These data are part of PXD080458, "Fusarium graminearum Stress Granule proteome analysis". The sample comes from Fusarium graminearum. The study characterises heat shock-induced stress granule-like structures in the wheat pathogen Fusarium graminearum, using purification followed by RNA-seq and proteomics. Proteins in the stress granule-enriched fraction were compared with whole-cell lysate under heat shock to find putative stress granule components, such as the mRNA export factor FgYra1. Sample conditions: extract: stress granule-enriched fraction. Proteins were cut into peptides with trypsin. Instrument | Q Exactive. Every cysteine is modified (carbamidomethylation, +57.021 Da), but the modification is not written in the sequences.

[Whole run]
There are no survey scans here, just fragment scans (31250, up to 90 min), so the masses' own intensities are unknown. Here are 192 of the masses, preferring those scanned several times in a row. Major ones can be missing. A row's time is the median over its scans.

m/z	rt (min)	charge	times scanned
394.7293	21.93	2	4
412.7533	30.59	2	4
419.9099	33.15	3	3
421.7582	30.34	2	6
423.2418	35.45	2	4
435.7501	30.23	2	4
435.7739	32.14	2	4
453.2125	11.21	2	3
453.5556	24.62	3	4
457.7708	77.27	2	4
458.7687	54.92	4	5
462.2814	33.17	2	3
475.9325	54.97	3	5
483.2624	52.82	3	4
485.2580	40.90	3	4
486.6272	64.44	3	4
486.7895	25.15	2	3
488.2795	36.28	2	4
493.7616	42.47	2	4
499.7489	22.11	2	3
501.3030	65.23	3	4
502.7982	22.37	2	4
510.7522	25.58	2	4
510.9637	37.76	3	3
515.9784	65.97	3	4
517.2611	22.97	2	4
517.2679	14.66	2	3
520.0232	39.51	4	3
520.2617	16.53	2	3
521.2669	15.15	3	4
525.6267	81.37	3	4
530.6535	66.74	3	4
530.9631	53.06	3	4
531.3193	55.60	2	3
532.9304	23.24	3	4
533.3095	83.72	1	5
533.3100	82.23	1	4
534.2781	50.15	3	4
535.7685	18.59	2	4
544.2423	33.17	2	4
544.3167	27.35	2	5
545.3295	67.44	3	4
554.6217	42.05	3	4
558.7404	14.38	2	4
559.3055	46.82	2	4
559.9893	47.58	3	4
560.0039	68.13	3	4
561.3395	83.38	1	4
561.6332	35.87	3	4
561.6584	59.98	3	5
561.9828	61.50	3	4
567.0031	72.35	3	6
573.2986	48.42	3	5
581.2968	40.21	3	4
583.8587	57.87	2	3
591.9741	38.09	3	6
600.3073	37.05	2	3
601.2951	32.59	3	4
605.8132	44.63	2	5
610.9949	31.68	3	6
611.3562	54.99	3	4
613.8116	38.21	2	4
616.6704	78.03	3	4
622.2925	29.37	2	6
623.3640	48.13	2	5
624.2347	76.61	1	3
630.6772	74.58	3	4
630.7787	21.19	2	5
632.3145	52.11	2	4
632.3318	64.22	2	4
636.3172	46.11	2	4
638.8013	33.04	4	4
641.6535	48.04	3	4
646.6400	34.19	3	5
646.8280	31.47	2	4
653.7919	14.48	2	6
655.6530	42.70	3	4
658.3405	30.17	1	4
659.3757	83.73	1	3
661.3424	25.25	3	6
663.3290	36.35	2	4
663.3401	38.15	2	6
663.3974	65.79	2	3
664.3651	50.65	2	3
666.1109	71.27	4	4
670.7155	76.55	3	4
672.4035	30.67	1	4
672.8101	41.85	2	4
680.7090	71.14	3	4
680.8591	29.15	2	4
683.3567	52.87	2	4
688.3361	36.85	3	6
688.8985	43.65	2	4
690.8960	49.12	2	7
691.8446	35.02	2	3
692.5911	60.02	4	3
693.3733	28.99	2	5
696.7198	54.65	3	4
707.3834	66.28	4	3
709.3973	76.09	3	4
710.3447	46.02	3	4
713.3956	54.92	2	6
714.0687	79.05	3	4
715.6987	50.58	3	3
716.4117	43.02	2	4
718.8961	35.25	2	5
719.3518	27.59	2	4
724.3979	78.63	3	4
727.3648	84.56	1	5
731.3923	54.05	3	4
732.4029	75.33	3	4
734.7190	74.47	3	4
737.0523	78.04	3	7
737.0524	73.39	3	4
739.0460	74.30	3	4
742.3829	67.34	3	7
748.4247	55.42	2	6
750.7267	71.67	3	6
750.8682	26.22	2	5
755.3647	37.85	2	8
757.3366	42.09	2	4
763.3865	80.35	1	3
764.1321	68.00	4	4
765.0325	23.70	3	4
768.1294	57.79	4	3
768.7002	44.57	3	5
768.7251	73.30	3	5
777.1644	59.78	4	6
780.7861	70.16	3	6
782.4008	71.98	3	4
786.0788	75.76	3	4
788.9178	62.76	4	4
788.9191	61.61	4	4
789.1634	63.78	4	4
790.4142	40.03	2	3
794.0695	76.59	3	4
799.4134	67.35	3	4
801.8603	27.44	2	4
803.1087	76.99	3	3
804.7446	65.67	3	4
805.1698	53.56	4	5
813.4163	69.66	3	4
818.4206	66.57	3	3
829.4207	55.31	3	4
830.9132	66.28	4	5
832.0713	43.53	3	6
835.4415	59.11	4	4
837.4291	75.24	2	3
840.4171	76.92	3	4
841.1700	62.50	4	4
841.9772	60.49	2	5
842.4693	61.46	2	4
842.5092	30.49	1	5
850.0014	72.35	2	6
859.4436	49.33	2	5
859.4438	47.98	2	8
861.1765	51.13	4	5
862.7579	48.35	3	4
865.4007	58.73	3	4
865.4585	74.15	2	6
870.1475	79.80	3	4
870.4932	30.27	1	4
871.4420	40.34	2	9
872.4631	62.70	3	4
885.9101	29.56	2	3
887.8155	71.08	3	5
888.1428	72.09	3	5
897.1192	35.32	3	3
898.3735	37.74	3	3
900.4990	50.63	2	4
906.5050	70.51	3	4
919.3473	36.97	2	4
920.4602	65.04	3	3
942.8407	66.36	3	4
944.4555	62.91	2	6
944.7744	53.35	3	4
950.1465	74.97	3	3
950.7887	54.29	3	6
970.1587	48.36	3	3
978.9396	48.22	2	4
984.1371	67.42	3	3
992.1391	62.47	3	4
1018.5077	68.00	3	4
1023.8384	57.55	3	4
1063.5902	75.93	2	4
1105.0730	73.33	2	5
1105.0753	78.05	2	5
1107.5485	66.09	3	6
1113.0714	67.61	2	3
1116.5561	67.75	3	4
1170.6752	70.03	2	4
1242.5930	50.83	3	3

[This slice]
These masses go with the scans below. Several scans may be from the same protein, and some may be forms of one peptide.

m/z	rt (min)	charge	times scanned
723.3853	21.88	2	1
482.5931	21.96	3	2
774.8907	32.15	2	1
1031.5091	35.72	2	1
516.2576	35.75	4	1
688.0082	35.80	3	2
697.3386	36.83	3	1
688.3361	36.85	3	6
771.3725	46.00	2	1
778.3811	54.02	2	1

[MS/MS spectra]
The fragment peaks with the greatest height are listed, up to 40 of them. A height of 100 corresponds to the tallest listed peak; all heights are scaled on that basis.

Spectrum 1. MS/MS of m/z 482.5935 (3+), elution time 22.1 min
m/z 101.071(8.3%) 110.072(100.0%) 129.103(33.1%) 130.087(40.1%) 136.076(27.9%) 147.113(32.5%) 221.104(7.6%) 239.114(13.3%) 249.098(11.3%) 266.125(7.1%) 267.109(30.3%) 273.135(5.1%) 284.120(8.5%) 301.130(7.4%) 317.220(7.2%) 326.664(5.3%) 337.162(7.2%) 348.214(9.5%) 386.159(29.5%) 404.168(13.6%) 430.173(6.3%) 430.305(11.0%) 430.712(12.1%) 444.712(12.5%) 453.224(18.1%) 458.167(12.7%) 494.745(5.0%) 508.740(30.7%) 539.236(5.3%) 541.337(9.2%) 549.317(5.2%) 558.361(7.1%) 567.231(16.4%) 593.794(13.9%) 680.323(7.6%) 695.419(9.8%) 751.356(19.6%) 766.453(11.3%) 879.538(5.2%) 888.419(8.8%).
Fragment ions: y1 +K (147.113), y3 +GI (317.220), y4 +I (430.305), y5 +Q (558.361), y6 +H (695.419), y6++ (348.214), y7 +A (766.453), y8 +L (879.538), b2 +HE (267.109), b3 +H (404.168), b4 +Y (567.231), b4++ (284.120), b5 +L (680.323), b6 +A (751.356), b7 +H (888.419), b7++ (444.712), b8++ +Q (508.740), b10++ +IG (593.794), y1-H2O (129.103), y1-NH3 (130.087), y5-NH3 (541.337), b2-H2O (249.098), b3-H2O (386.159), a2 (239.114), a4 (539.236), int HQ (266.125), int HY-CO (273.135), int HY (301.130), int AHQ (337.162), int EHY (430.173), immonium Q (101.071), immonium H (110.072), immonium Y (136.076)
First choice: HEHYLAHQIGIK (prob. 0.99)
From: Sterol 24-C-methyltransferase ERG6A (FG02783.1, I1RGC4, Gibberella zeae)

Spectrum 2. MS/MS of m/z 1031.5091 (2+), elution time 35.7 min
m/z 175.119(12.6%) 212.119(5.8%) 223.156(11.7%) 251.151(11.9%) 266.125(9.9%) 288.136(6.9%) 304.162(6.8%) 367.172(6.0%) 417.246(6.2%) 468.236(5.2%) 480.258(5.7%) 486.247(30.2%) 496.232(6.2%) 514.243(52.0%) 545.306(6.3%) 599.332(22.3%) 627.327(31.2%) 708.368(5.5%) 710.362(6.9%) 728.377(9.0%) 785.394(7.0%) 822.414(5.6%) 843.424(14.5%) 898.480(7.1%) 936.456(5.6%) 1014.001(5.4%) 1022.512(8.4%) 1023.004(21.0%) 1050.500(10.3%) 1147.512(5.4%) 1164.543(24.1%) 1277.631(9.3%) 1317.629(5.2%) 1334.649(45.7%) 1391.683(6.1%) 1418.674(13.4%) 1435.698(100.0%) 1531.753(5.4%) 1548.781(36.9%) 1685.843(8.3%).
Fragment ions: y1 +R (175.119), y2 +E (304.162), y3 +I (417.246), y4 +Q (545.306), y5 +Y (708.368), y6 +N (822.414), y7 +N (936.456), y8 +N (1050.500), y9 +N (1164.543), y10 +L (1277.631), y11 +G (1334.649), y12 +T (1435.698), y13 +I (1548.781), y14 +H (1685.843), y14++ (843.424), b5 (514.243), b6 +I (627.327), b7 +T (728.377), b8 +G (785.394), b9 +L (898.480), y9-NH3 (1147.512), y11-NH3 (1317.629), y12-NH3 (1418.674), y13-NH3 (1531.753), b3-H2O (288.136), b5-H2O (496.232), b7-H2O (710.362), a5 (486.247), a6 (599.332), p-H2O++ (1022.512), p-NH3++ (1023.004), int HI-CO (223.156), int HI (251.151), int GAH (266.125), int TGAH (367.172)
First choice: FTGAHITGLNNNNYQIER (prob. 0.99)
From: Sterol 24-C-methyltransferase ERG6A (FG02783.1, I1RGC4, Gibberella zeae)

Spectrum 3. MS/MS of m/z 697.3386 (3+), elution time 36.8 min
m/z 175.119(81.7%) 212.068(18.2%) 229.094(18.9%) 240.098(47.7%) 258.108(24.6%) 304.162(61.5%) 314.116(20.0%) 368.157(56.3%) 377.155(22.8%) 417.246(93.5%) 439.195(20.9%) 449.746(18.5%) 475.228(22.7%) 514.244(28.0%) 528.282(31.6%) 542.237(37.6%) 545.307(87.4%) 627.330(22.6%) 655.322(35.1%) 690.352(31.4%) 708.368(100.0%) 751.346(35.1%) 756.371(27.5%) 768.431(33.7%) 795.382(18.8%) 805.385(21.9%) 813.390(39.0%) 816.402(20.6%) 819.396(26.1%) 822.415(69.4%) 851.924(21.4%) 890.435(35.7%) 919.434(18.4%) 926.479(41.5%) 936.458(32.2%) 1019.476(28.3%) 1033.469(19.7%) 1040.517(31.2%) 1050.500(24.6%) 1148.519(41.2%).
Fragment ions: y1 +R (175.119), y2 +E (304.162), y3 +I (417.246), y4 +Q (545.307), y5 +Y (708.368), y6 +N (822.415), y7 +N (936.458), y8 +N (1050.500), b5 (542.237), b6 +I (655.322), b7 +T (756.371), b8 +G (813.390), b9 +L (926.479), b10 +N (1040.517), y4-NH3 (528.282), y5-H2O (690.352), y6-NH3 (805.385), y7-NH3 (919.434), y8-NH3 (1033.469), b8-H2O (795.382), a5 (514.244), a6 (627.330), int NN (229.094)
First choice: (+27.99)-FTGAHITGLNNNNYQIER (prob. 0.45); alternatively FT(+27.99)GAHITGLNNNNYQIER (prob. 0.35); alternatively FTGAHIT(+27.99)GLNNNNYQIER (prob. 0.10)
Same sequence; the site is what is uncertain.
From: Sterol 24-C-methyltransferase ERG6A (FG02783.1, I1RGC4, Gibberella zeae)

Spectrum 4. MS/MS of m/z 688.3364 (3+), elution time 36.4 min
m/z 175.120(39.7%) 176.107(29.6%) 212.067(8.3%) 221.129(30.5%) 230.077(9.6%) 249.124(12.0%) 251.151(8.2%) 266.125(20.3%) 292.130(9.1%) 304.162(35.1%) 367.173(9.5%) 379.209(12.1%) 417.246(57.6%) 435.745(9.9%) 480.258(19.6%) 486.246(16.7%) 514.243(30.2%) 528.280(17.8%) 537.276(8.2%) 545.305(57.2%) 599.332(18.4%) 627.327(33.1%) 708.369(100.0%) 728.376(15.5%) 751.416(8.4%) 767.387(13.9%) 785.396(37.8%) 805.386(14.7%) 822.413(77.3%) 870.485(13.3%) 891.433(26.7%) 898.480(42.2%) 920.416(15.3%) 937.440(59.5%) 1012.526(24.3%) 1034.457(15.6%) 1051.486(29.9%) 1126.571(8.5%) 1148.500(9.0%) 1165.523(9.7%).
Against scan 2, the neutral mass is about 0.98 Da heavier. Recurring here: scan 2's b8, b9, y1, y2, y3, y4, y5 and y6. Shifted by that mass: scan 2's y7 to 937.440, y8 to 1051.486, y9 to 1165.523.
Fragment ions: y1 +R (175.120), y2 +E (304.162), y3 +I (417.246), y4 +Q (545.305), y5 +Y (708.369), y6 +N (822.413), y7 +N(+0.98) (937.440), y8 +N (1051.486), y9 +N (1165.523), b2 +FT (249.124), b5 +GAH (514.243), b6 +I (627.327), b7 +T (728.376), b8 +G (785.396), b9 +L (898.480), b10 +N (1012.526), b11 +N (1126.571), y4-NH3 (528.280), y6-NH3 (805.386), y7-NH3 (920.416), y8-NH3 (1034.457), y9-NH3 (1148.500), b8-H2O (767.387), a2 (221.129), a5 (486.246), a6 (599.332), a9 (870.485), int NN(+0.98) (230.077), int HI (251.151), int GAH (266.125), int YQ (292.130), int TGAH (367.173), int GAHI (379.209)
First choice: FTGAHITGLNNN(+0.98)NYQIER (prob. 0.98)
From: Sterol 24-C-methyltransferase ERG6A (FG02783.1, I1RGC4, Gibberella zeae)

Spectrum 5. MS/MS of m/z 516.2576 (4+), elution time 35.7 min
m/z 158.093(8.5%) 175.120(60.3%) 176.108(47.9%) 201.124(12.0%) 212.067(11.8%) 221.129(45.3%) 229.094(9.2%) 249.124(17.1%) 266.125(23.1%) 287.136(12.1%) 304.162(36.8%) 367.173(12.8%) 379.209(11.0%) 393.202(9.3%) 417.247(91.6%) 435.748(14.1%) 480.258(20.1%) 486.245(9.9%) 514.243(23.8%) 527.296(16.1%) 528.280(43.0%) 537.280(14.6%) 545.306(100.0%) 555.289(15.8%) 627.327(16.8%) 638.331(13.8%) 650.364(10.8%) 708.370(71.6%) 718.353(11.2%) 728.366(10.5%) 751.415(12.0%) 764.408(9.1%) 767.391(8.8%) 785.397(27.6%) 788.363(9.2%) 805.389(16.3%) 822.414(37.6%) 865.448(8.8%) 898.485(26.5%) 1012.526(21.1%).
Same neutral mass as scan 2, at another charge and at about the same time. The peaks in common include scan 2's b8, b9, y1, y2, y3, y4, y5 and y6.
Fragment ions: y1 +R (175.120), y2 +E (304.162), y3 +I (417.247), y4 +Q (545.306), y5 +Y (708.370), y6 +N (822.414), y12++ (718.353), b2 +FT (249.124), b5 +GAH (514.243), b6 +I (627.327), b8 +TG (785.397), b8++ (393.202), b9 +L (898.485), b10 +N (1012.526), y1-NH3 (158.093), y2-NH3 (287.136), y4-H2O (527.296), y4-NH3 (528.280), y6-NH3 (805.389), b8-H2O (767.391), a2 (221.129), a5 (486.245), int NN (229.094), int GAH (266.125), int TGAH (367.173), int GAHI (379.209)
First choice: FTGAHITGLNNNNYQIER (prob. 0.99)
From: Sterol 24-C-methyltransferase ERG6A (FG02783.1, I1RGC4, Gibberella zeae)

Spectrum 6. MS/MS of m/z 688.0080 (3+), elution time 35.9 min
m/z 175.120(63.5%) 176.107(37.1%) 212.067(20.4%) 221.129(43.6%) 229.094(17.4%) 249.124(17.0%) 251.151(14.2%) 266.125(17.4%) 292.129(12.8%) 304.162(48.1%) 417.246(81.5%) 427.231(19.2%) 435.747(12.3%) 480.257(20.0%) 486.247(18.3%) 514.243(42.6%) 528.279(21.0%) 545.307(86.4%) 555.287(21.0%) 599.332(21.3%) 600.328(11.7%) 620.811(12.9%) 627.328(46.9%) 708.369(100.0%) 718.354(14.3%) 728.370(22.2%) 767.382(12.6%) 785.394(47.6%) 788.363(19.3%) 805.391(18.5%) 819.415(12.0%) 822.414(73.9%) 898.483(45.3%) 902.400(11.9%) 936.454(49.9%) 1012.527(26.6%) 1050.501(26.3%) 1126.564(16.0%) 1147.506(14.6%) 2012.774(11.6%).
The same neutral mass as scan 5, in a different charge state and at about the same time. The peaks in common include scan 5's b10, y1, y2, y3, y4, y5, y6 and y12++.
Fragment ions: y1 +R (175.120), y2 +E (304.162), y3 +I (417.246), y4 +Q (545.307), y5 +Y (708.369), y6 +N (822.414), y7 +N (936.454), y8 +N (1050.501), y12++ (718.354), b2 +FT (249.124), b5 +GAH (514.243), b6 +I (627.328), b7 +T (728.370), b8 +G (785.394), b9 +L (898.483), b10 +N (1012.527), b11 +N (1126.564), b12++ +N (620.811), y4-NH3 (528.279), y6-NH3 (805.391), y9-NH3 (1147.506), b8-H2O (767.382), a2 (221.129), a5 (486.247), a6 (599.332), int NN (229.094), int HI (251.151), int GAH (266.125), int YQ (292.129)
First choice: FTGAHITGLNNNNYQIER (prob. 0.99)
From: Sterol 24-C-methyltransferase ERG6A (FG02783.1, I1RGC4, Gibberella zeae)

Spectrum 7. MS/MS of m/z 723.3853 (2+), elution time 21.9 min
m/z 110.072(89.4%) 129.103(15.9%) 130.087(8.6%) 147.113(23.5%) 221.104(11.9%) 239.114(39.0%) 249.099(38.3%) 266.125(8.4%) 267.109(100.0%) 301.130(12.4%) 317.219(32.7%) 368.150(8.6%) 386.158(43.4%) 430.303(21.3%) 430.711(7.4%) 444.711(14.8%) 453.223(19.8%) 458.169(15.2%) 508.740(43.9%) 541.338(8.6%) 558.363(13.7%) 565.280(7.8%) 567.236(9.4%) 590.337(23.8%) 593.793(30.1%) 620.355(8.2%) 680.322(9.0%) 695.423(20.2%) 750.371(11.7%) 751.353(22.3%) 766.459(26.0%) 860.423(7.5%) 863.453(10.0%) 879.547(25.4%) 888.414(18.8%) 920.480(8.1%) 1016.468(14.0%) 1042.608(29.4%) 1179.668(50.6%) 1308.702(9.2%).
The same neutral mass as scan 1, at another charge and at about the same time. Recurring here: scan 1's b10++, y1, y3, y4, y5, y6, y7 and y8.
Fragment ions: y1 +K (147.113), y3 +GI (317.219), y4 +I (430.303), y5 +Q (558.363), y6 +H (695.423), y7 +A (766.459), y8 +L (879.547), y9 +Y (1042.608), y10 +H (1179.668), y10++ (590.337), y11 +E (1308.702), b2 +HE (267.109), b4 +HY (567.236), b5 +L (680.322), b6 +A (751.353), b7 +H (888.414), b7++ (444.711), b8 +Q (1016.468), b8++ (508.740), b9++ +I (565.280), b10++ +G (593.793), y1-H2O (129.103), y1-NH3 (130.087), y5-NH3 (541.338), b2-H2O (249.099), b3-H2O (386.158), a2 (239.114), a7 (860.423), int HQ (266.125), int HY (301.130), immonium H (110.072)
First choice: HEHYLAHQIGIK (prob. 0.99)
From: Sterol 24-C-methyltransferase ERG6A (FG02783.1, I1RGC4, Gibberella zeae)

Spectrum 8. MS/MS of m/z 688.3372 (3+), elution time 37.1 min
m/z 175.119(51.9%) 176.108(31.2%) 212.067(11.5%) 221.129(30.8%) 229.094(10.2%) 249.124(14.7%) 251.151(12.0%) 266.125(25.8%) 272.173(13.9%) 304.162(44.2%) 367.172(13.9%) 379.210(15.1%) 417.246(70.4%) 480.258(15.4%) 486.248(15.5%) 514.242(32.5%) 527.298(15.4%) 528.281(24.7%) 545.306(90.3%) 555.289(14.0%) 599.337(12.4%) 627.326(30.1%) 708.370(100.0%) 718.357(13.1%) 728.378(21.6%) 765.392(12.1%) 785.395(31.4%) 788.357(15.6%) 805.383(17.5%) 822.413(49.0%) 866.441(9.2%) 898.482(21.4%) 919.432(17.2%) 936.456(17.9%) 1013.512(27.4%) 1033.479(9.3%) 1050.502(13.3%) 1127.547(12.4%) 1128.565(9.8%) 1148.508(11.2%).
The same precursor as scan 4. A modification may sit on another residue here, which would move the fragments between the two sites. Recurring here: that scan's b8, b9, y1, y2, y3, y4, y5 and y6.
Fragment ions: y1 +R (175.119), y2 +E (304.162), y3 +I (417.246), y4 +Q (545.306), y5 +Y (708.370), y6 +N (822.413), y7 +N (936.456), y8 +N (1050.502), b2 +FT (249.124), b5 +GAH (514.242), b6 +I (627.326), b7 +T (728.378), b8 +G (785.395), b9 +L (898.482), b10 +N(+0.98) (1013.512), b11 +N (1127.547), y4-H2O (527.298), y4-NH3 (528.281), y6-NH3 (805.383), y7-NH3 (919.432), y8-NH3 (1033.479), y9-NH3 (1148.508), a2 (221.129), a5 (486.248), int NN (229.094), int HI (251.151), int GAH (266.125), int TGAH (367.172), int GAHI (379.210)
First choice: FTGAHITGLN(+0.98)NNNYQIER (prob. 0.98)
From: Sterol 24-C-methyltransferase ERG6A (FG02783.1, I1RGC4, Gibberella zeae)

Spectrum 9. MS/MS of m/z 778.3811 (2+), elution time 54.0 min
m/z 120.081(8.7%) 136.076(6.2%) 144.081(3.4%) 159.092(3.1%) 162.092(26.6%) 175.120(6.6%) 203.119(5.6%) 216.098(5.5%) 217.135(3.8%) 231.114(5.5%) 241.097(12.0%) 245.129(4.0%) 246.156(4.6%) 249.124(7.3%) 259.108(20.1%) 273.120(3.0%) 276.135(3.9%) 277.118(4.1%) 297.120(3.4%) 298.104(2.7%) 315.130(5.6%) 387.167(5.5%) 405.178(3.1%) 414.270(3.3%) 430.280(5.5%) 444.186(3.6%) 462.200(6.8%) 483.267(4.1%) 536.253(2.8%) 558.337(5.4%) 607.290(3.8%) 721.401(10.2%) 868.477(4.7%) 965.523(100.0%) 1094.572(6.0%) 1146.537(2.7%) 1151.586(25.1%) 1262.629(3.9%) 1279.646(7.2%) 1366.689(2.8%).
Fragment ions: y1 +R (175.120), y2 +A (246.156), y4 +AI (430.280), y5 +Q (558.337), y6 +Y (721.401), y7 +F (868.477), y8 +P (965.523), y8++ (483.267), y9 +E (1094.572), y10 +G (1151.586), y11 +Q (1279.646), y12 +S (1366.689), b2 +(+42.01)-FS (277.118), b3 +Q (405.178), b4 +G (462.200), y11-NH3 (1262.629), b2-H2O (259.108), b3-H2O (387.167), b4-H2O (444.186), a1 (162.092), a2 (249.124), int SQ (216.098), int PF-CO (217.135), int PF (245.129), int SQG (273.120), int QGE-H2O (297.120), int QGE (315.130), int PFYQ (536.253), int PFYQA (607.290), immonium F (120.081), immonium Y (136.076)
First choice: (+42.01)-FSQGEPFYQAIAR (prob. 0.85); alternatively another sequence or form (prob. 0.15)
From: Sterol 24-C-methyltransferase ERG6A (FG02783.1, I1RGC4, Gibberella zeae)

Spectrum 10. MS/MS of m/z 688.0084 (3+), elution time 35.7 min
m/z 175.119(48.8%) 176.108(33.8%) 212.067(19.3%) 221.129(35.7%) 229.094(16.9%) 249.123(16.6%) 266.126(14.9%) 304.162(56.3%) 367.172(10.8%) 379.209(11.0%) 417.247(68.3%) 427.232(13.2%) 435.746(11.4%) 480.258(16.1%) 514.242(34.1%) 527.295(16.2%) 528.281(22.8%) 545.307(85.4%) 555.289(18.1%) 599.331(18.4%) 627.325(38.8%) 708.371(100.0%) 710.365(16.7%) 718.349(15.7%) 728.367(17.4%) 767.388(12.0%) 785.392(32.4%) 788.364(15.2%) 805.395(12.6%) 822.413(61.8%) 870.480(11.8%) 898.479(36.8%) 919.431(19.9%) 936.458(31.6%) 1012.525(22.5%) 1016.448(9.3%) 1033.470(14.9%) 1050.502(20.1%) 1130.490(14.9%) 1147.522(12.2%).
The same neutral mass as scan 2, in a different charge state and at about the same time. The peaks in common include scan 2's y1, y2, y3, y4, y5, y6, y7 and y8.
Fragment ions: y1 +R (175.119), y2 +E (304.162), y3 +I (417.247), y4 +Q (545.307), y5 +Y (708.371), y6 +N (822.413), y7 +N (936.458), y8 +N (1050.502), y12++ (718.349), b2 +FT (249.123), b5 +GAH (514.242), b6 +I (627.325), b7 +T (728.367), b8 +G (785.392), b9 +L (898.479), b10 +N (1012.525), y4-H2O (527.295), y4-NH3 (528.281), y7-NH3 (919.431), y8-NH3 (1033.470), y9-NH3 (1147.522), b7-H2O (710.365), b8-H2O (767.388), a2 (221.129), a6 (599.331), a9 (870.480), int NN (229.094), int GAH (266.126), int TGAH (367.172), int GAHI (379.209)
First choice: FTGAHITGLNNNNYQIER (prob. 0.99)
From: Sterol 24-C-methyltransferase ERG6A (FG02783.1, I1RGC4, Gibberella zeae)

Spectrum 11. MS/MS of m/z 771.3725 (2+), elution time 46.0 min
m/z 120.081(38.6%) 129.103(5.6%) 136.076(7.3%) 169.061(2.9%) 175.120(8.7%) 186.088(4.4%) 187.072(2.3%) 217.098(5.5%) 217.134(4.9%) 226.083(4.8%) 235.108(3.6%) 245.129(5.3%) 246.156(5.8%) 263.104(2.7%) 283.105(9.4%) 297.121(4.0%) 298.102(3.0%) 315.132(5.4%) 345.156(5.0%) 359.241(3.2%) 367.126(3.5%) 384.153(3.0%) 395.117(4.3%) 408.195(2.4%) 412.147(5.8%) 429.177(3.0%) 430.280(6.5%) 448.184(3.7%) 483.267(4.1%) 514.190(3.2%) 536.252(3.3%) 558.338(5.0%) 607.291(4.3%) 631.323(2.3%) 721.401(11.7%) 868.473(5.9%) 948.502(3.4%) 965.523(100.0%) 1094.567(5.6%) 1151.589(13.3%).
Relative to scan 9, this peptide measures about 14.02 Da lighter. Recurring here: that scan's y4, y5, y6, y7, y8, y8++, y9 and y10. Shifted by that mass: that scan's b2 to 263.104, b4 to 448.184.
Fragment ions: y1 +R (175.120), y2 +A (246.156), y3 +I (359.241), y4 +A (430.280), y5 +Q (558.338), y6 +Y (721.401), y7 +F (868.473), y8 +P (965.523), y8++ (483.267), y9 +E (1094.567), y10 +G (1151.589), b2 +FS(+27.99) (263.104), b4 +QG (448.184), y8-NH3 (948.502), y11-H2O++ (631.323), a2 (235.108), int GE-H2O (169.061), int QG (186.088), int GE (187.072), int PF-CO (217.134), int PF (245.129), int QGE-H2O (297.121), int QGE (315.132), int PFY (408.195), int PFYQ (536.252), int PFYQA (607.291), immonium F (120.081), immonium Y (136.076)
First choice: FS(+27.99)QGEPFYQAIAR (prob. 0.70); alternatively (+27.99)-FSQGEPFYQAIAR (prob. 0.05); alternatively another sequence or form (prob. 0.25)
Same sequence; the site is what is uncertain.
From: Sterol 24-C-methyltransferase ERG6A (FG02783.1, I1RGC4, Gibberella zeae), if the peptide is right

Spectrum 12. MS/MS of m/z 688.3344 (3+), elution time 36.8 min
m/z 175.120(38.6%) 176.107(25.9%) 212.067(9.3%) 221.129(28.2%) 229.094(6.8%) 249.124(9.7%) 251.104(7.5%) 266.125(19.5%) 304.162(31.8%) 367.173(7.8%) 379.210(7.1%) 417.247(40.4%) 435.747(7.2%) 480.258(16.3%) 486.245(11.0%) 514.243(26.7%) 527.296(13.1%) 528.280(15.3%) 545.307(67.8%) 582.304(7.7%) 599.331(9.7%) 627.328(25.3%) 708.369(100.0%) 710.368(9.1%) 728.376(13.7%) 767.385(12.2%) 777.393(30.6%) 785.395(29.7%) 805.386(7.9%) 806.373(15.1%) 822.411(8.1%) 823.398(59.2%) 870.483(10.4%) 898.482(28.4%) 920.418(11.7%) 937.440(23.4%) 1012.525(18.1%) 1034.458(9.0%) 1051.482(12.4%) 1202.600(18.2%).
The same precursor as scan 4 and at about the same time. A modification may sit on another residue here, which would move the fragments between the two sites. The peaks in common include that scan's b10, y1, y2, y3, y4, y5, y7 and y8.
Fragment ions: y1 +R (175.120), y2 +E (304.162), y3 +I (417.247), y4 +Q (545.307), y5 +Y (708.369), y6 +N(+0.98) (823.398), y7 +N (937.440), y8 +N (1051.482), b2 +FT (249.124), b5 +GAH (514.243), b6 +I (627.328), b7 +T (728.376), b8 +G (785.395), b9 +L (898.482), b10 +N (1012.525), y4-H2O (527.296), y4-NH3 (528.280), y6-H2O (805.386), y6-NH3 (806.373), y7-NH3 (920.418), y8-NH3 (1034.458), b7-H2O (710.368), b8-H2O (767.385), a2 (221.129), a5 (486.245), a6 (599.331), a9 (870.483), int NN (229.094), int GAH (266.125), int TGAH (367.173), int GAHI (379.210)
First choice: FTGAHITGLNNNN(+0.98)YQIER (prob. 0.60); alternatively FTGAHITGLNNN(+0.98)NYQIER (prob. 0.40)
Same sequence; the site is what is uncertain.
From: Sterol 24-C-methyltransferase ERG6A (FG02783.1, I1RGC4, Gibberella zeae)

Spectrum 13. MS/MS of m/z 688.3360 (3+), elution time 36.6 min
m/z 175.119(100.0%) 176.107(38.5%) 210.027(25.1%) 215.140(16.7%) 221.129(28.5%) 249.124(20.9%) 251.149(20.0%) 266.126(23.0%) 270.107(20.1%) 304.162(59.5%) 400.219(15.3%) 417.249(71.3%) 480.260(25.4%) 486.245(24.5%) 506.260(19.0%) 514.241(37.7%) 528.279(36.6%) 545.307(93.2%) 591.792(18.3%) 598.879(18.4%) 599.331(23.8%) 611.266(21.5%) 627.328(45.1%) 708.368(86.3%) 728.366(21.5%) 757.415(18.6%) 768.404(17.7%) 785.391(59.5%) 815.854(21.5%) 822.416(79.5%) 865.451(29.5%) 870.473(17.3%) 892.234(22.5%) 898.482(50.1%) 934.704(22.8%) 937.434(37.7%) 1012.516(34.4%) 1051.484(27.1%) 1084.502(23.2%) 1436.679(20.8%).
Same precursor as scan 4 and at about the same time. Shared peaks include that scan's y1, y2, y3, y4, y5, y6, y7 and y8.
Fragment ions: y1 +R (175.119), y2 +E (304.162), y3 +I (417.249), y4 +Q (545.307), y5 +Y (708.368), y6 +N (822.416), y7 +N(+0.98) (937.434), y8 +N (1051.484), y12 (1436.679), b2 +FT (249.124), b5 +GAH (514.241), b6 +I (627.328), b7 +T (728.366), b8 +G (785.391), b9 +L (898.482), b10 +N (1012.516), y3-NH3 (400.219), y4-NH3 (528.279), a2 (221.129), a5 (486.245), a6 (599.331), int IT (215.140), int HI (251.149), int GAH (266.126)
First choice: FTGAHITGLNNN(+0.98)NYQIER (prob. 0.95)
From: Sterol 24-C-methyltransferase ERG6A (FG02783.1, I1RGC4, Gibberella zeae)

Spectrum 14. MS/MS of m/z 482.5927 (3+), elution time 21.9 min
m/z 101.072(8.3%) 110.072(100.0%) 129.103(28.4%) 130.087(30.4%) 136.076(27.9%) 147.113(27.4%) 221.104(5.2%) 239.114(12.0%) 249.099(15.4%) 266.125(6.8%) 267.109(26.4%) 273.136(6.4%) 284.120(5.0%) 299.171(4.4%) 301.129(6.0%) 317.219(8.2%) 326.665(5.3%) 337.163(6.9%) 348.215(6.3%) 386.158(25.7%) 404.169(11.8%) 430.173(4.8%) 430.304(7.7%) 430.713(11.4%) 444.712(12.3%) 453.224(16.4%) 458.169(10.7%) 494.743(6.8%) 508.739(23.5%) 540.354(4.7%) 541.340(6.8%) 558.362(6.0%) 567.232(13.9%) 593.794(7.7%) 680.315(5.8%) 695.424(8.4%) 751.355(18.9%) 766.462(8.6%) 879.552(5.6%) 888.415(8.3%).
Same neutral mass as scan 7, in a different charge state and at about the same time. Recurring here: that scan's b10++, y1, y3, y4, y5, y6, y7 and y8.
Fragment ions: y1 +K (147.113), y3 +GI (317.219), y4 +I (430.304), y5 +Q (558.362), y6 +H (695.424), y6++ (348.215), y7 +A (766.462), y8 +L (879.552), b2 +HE (267.109), b3 +H (404.169), b4 +Y (567.232), b4++ (284.120), b5 +L (680.315), b6 +A (751.355), b7 +H (888.415), b7++ (444.712), b8++ +Q (508.739), b10++ +IG (593.794), y1-H2O (129.103), y1-NH3 (130.087), y5-NH3 (541.340), b2-H2O (249.099), b3-H2O (386.158), a2 (239.114), int HQ (266.125), int HY-CO (273.136), int QIG (299.171), int HY (301.129), int AHQ (337.163), int EHY (430.173), immonium Q (101.072), immonium H (110.072), immonium Y (136.076)
First choice: HEHYLAHQIGIK (prob. 0.99)
From: Sterol 24-C-methyltransferase ERG6A (FG02783.1, I1RGC4, Gibberella zeae)

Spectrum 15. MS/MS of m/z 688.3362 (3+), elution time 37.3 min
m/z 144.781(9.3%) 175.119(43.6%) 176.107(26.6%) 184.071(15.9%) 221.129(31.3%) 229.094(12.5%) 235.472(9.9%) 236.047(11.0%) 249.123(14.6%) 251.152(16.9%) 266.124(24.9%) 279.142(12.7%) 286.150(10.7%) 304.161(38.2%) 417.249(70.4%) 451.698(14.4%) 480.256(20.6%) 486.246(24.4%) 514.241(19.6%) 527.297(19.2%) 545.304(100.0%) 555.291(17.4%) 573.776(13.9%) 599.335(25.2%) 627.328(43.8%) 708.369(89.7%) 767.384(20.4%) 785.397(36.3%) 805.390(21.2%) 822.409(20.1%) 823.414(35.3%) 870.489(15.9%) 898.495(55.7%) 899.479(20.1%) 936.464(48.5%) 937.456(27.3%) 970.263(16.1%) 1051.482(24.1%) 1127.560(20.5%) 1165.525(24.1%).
Same precursor as scan 13. A modification may sit on another residue here, which would move the fragments between the two sites. Shared peaks include scan 13's b8, y1, y2, y3, y4, y5, y6 and y8.
Fragment ions: y1 +R (175.119), y2 +E (304.161), y3 +I (417.249), y4 +Q (545.304), y5 +Y (708.369), y6 +N (822.409), y7 +N (936.464), y8 +N(+0.98) (1051.482), y9 +N (1165.525), b2 +FT (249.123), b5 +GAH (514.241), b6 +I (627.328), b8 +TG (785.397), b11 +LNN(+0.98) (1127.560), y2-H2O (286.150), y4-H2O (527.297), y6-NH3 (805.390), b8-H2O (767.384), a2 (221.129), a5 (486.246), a6 (599.335), int NN (229.094), int HI (251.152), int GAH (266.124)
First choice: FTGAHITGLNN(+0.98)NNYQIER (prob. 0.95)
From: Sterol 24-C-methyltransferase ERG6A (FG02783.1, I1RGC4, Gibberella zeae)

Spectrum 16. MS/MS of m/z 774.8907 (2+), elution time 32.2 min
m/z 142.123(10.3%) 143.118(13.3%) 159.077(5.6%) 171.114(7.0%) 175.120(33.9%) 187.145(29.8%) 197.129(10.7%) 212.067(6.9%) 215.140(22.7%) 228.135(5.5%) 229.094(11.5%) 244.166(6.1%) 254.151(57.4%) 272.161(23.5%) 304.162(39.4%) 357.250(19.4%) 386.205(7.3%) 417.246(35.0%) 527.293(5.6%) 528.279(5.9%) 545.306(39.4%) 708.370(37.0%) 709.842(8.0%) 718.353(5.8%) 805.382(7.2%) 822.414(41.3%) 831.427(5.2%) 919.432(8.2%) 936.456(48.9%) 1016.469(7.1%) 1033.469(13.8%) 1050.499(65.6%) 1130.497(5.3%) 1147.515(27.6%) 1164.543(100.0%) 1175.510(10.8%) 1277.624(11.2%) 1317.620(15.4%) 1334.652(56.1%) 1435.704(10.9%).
Relative to scan 5, this peptide measures about 513.23 Da lighter. Shared peaks include scan 5's y1, y2, y3, y4, y5, y6 and y12++. Moved by the same mass: that scan's b8 to 272.161 (b3 here).
Fragment ions: y1 +R (175.120), y2 +E (304.162), y3 +I (417.246), y4 +Q (545.306), y5 +Y (708.370), y6 +N (822.414), y7 +N (936.456), y8 +N (1050.499), y9 +N (1164.543), y10 +L (1277.624), y11 +G (1334.652), y12 +T (1435.704), y12++ (718.353), b2 +IT (215.140), b3 +G (272.161), y4-H2O (527.293), y4-NH3 (528.279), y6-NH3 (805.382), y7-NH3 (919.432), y8-NH3 (1033.469), y9-NH3 (1147.515), y11-NH3 (1317.620), y12-NH3++ (709.842), b2-H2O (197.129), b3-H2O (254.151), a2 (187.145), a3 (244.166), int GL-CO (143.118), int TG (159.077), int GL (171.114), int LN (228.135), int NN (229.094), int TGLN (386.205)
First choice: ITGLNNNNYQIER (prob. 0.99)
From: Sterol 24-C-methyltransferase ERG6A (FG02783.1, I1RGC4, Gibberella zeae)

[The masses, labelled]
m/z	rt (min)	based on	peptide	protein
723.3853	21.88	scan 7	HEHYLAHQIGIK	FG02783.1
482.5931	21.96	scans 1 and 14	HEHYLAHQIGIK	FG02783.1
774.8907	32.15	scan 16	ITGLNNNNYQIER	FG02783.1
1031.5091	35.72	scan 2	FTGAHITGLNNNNYQIER	FG02783.1
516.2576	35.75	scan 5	FTGAHITGLNNNNYQIER	FG02783.1
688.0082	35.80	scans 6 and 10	FTGAHITGLNNNNYQIER	FG02783.1
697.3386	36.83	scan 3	(+27.99)-FTGAHITGLNNNNYQIER (site uncertain)	FG02783.1
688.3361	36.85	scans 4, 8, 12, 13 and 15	FTGAHITGLN(+0.98)NNNYQIER	FG02783.1
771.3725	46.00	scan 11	FS(+27.99)QGEPFYQAIAR (uncertain)	FG02783.1, if the peptide is right
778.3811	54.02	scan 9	(+42.01)-FSQGEPFYQAIAR	FG02783.1

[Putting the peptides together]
- Scans 1, 2, 3, 4, 5, 6, 7, 8, 9, 10, 12, 13, 14, 15 and 16: 4 peptides of Sterol 24-C-methyltransferase ERG6A (FG02783.1, I1RGC4, Gibberella zeae). These scans cover residues 105-129 and 151-168 of its 381 residues. Scan 11 may belong here too.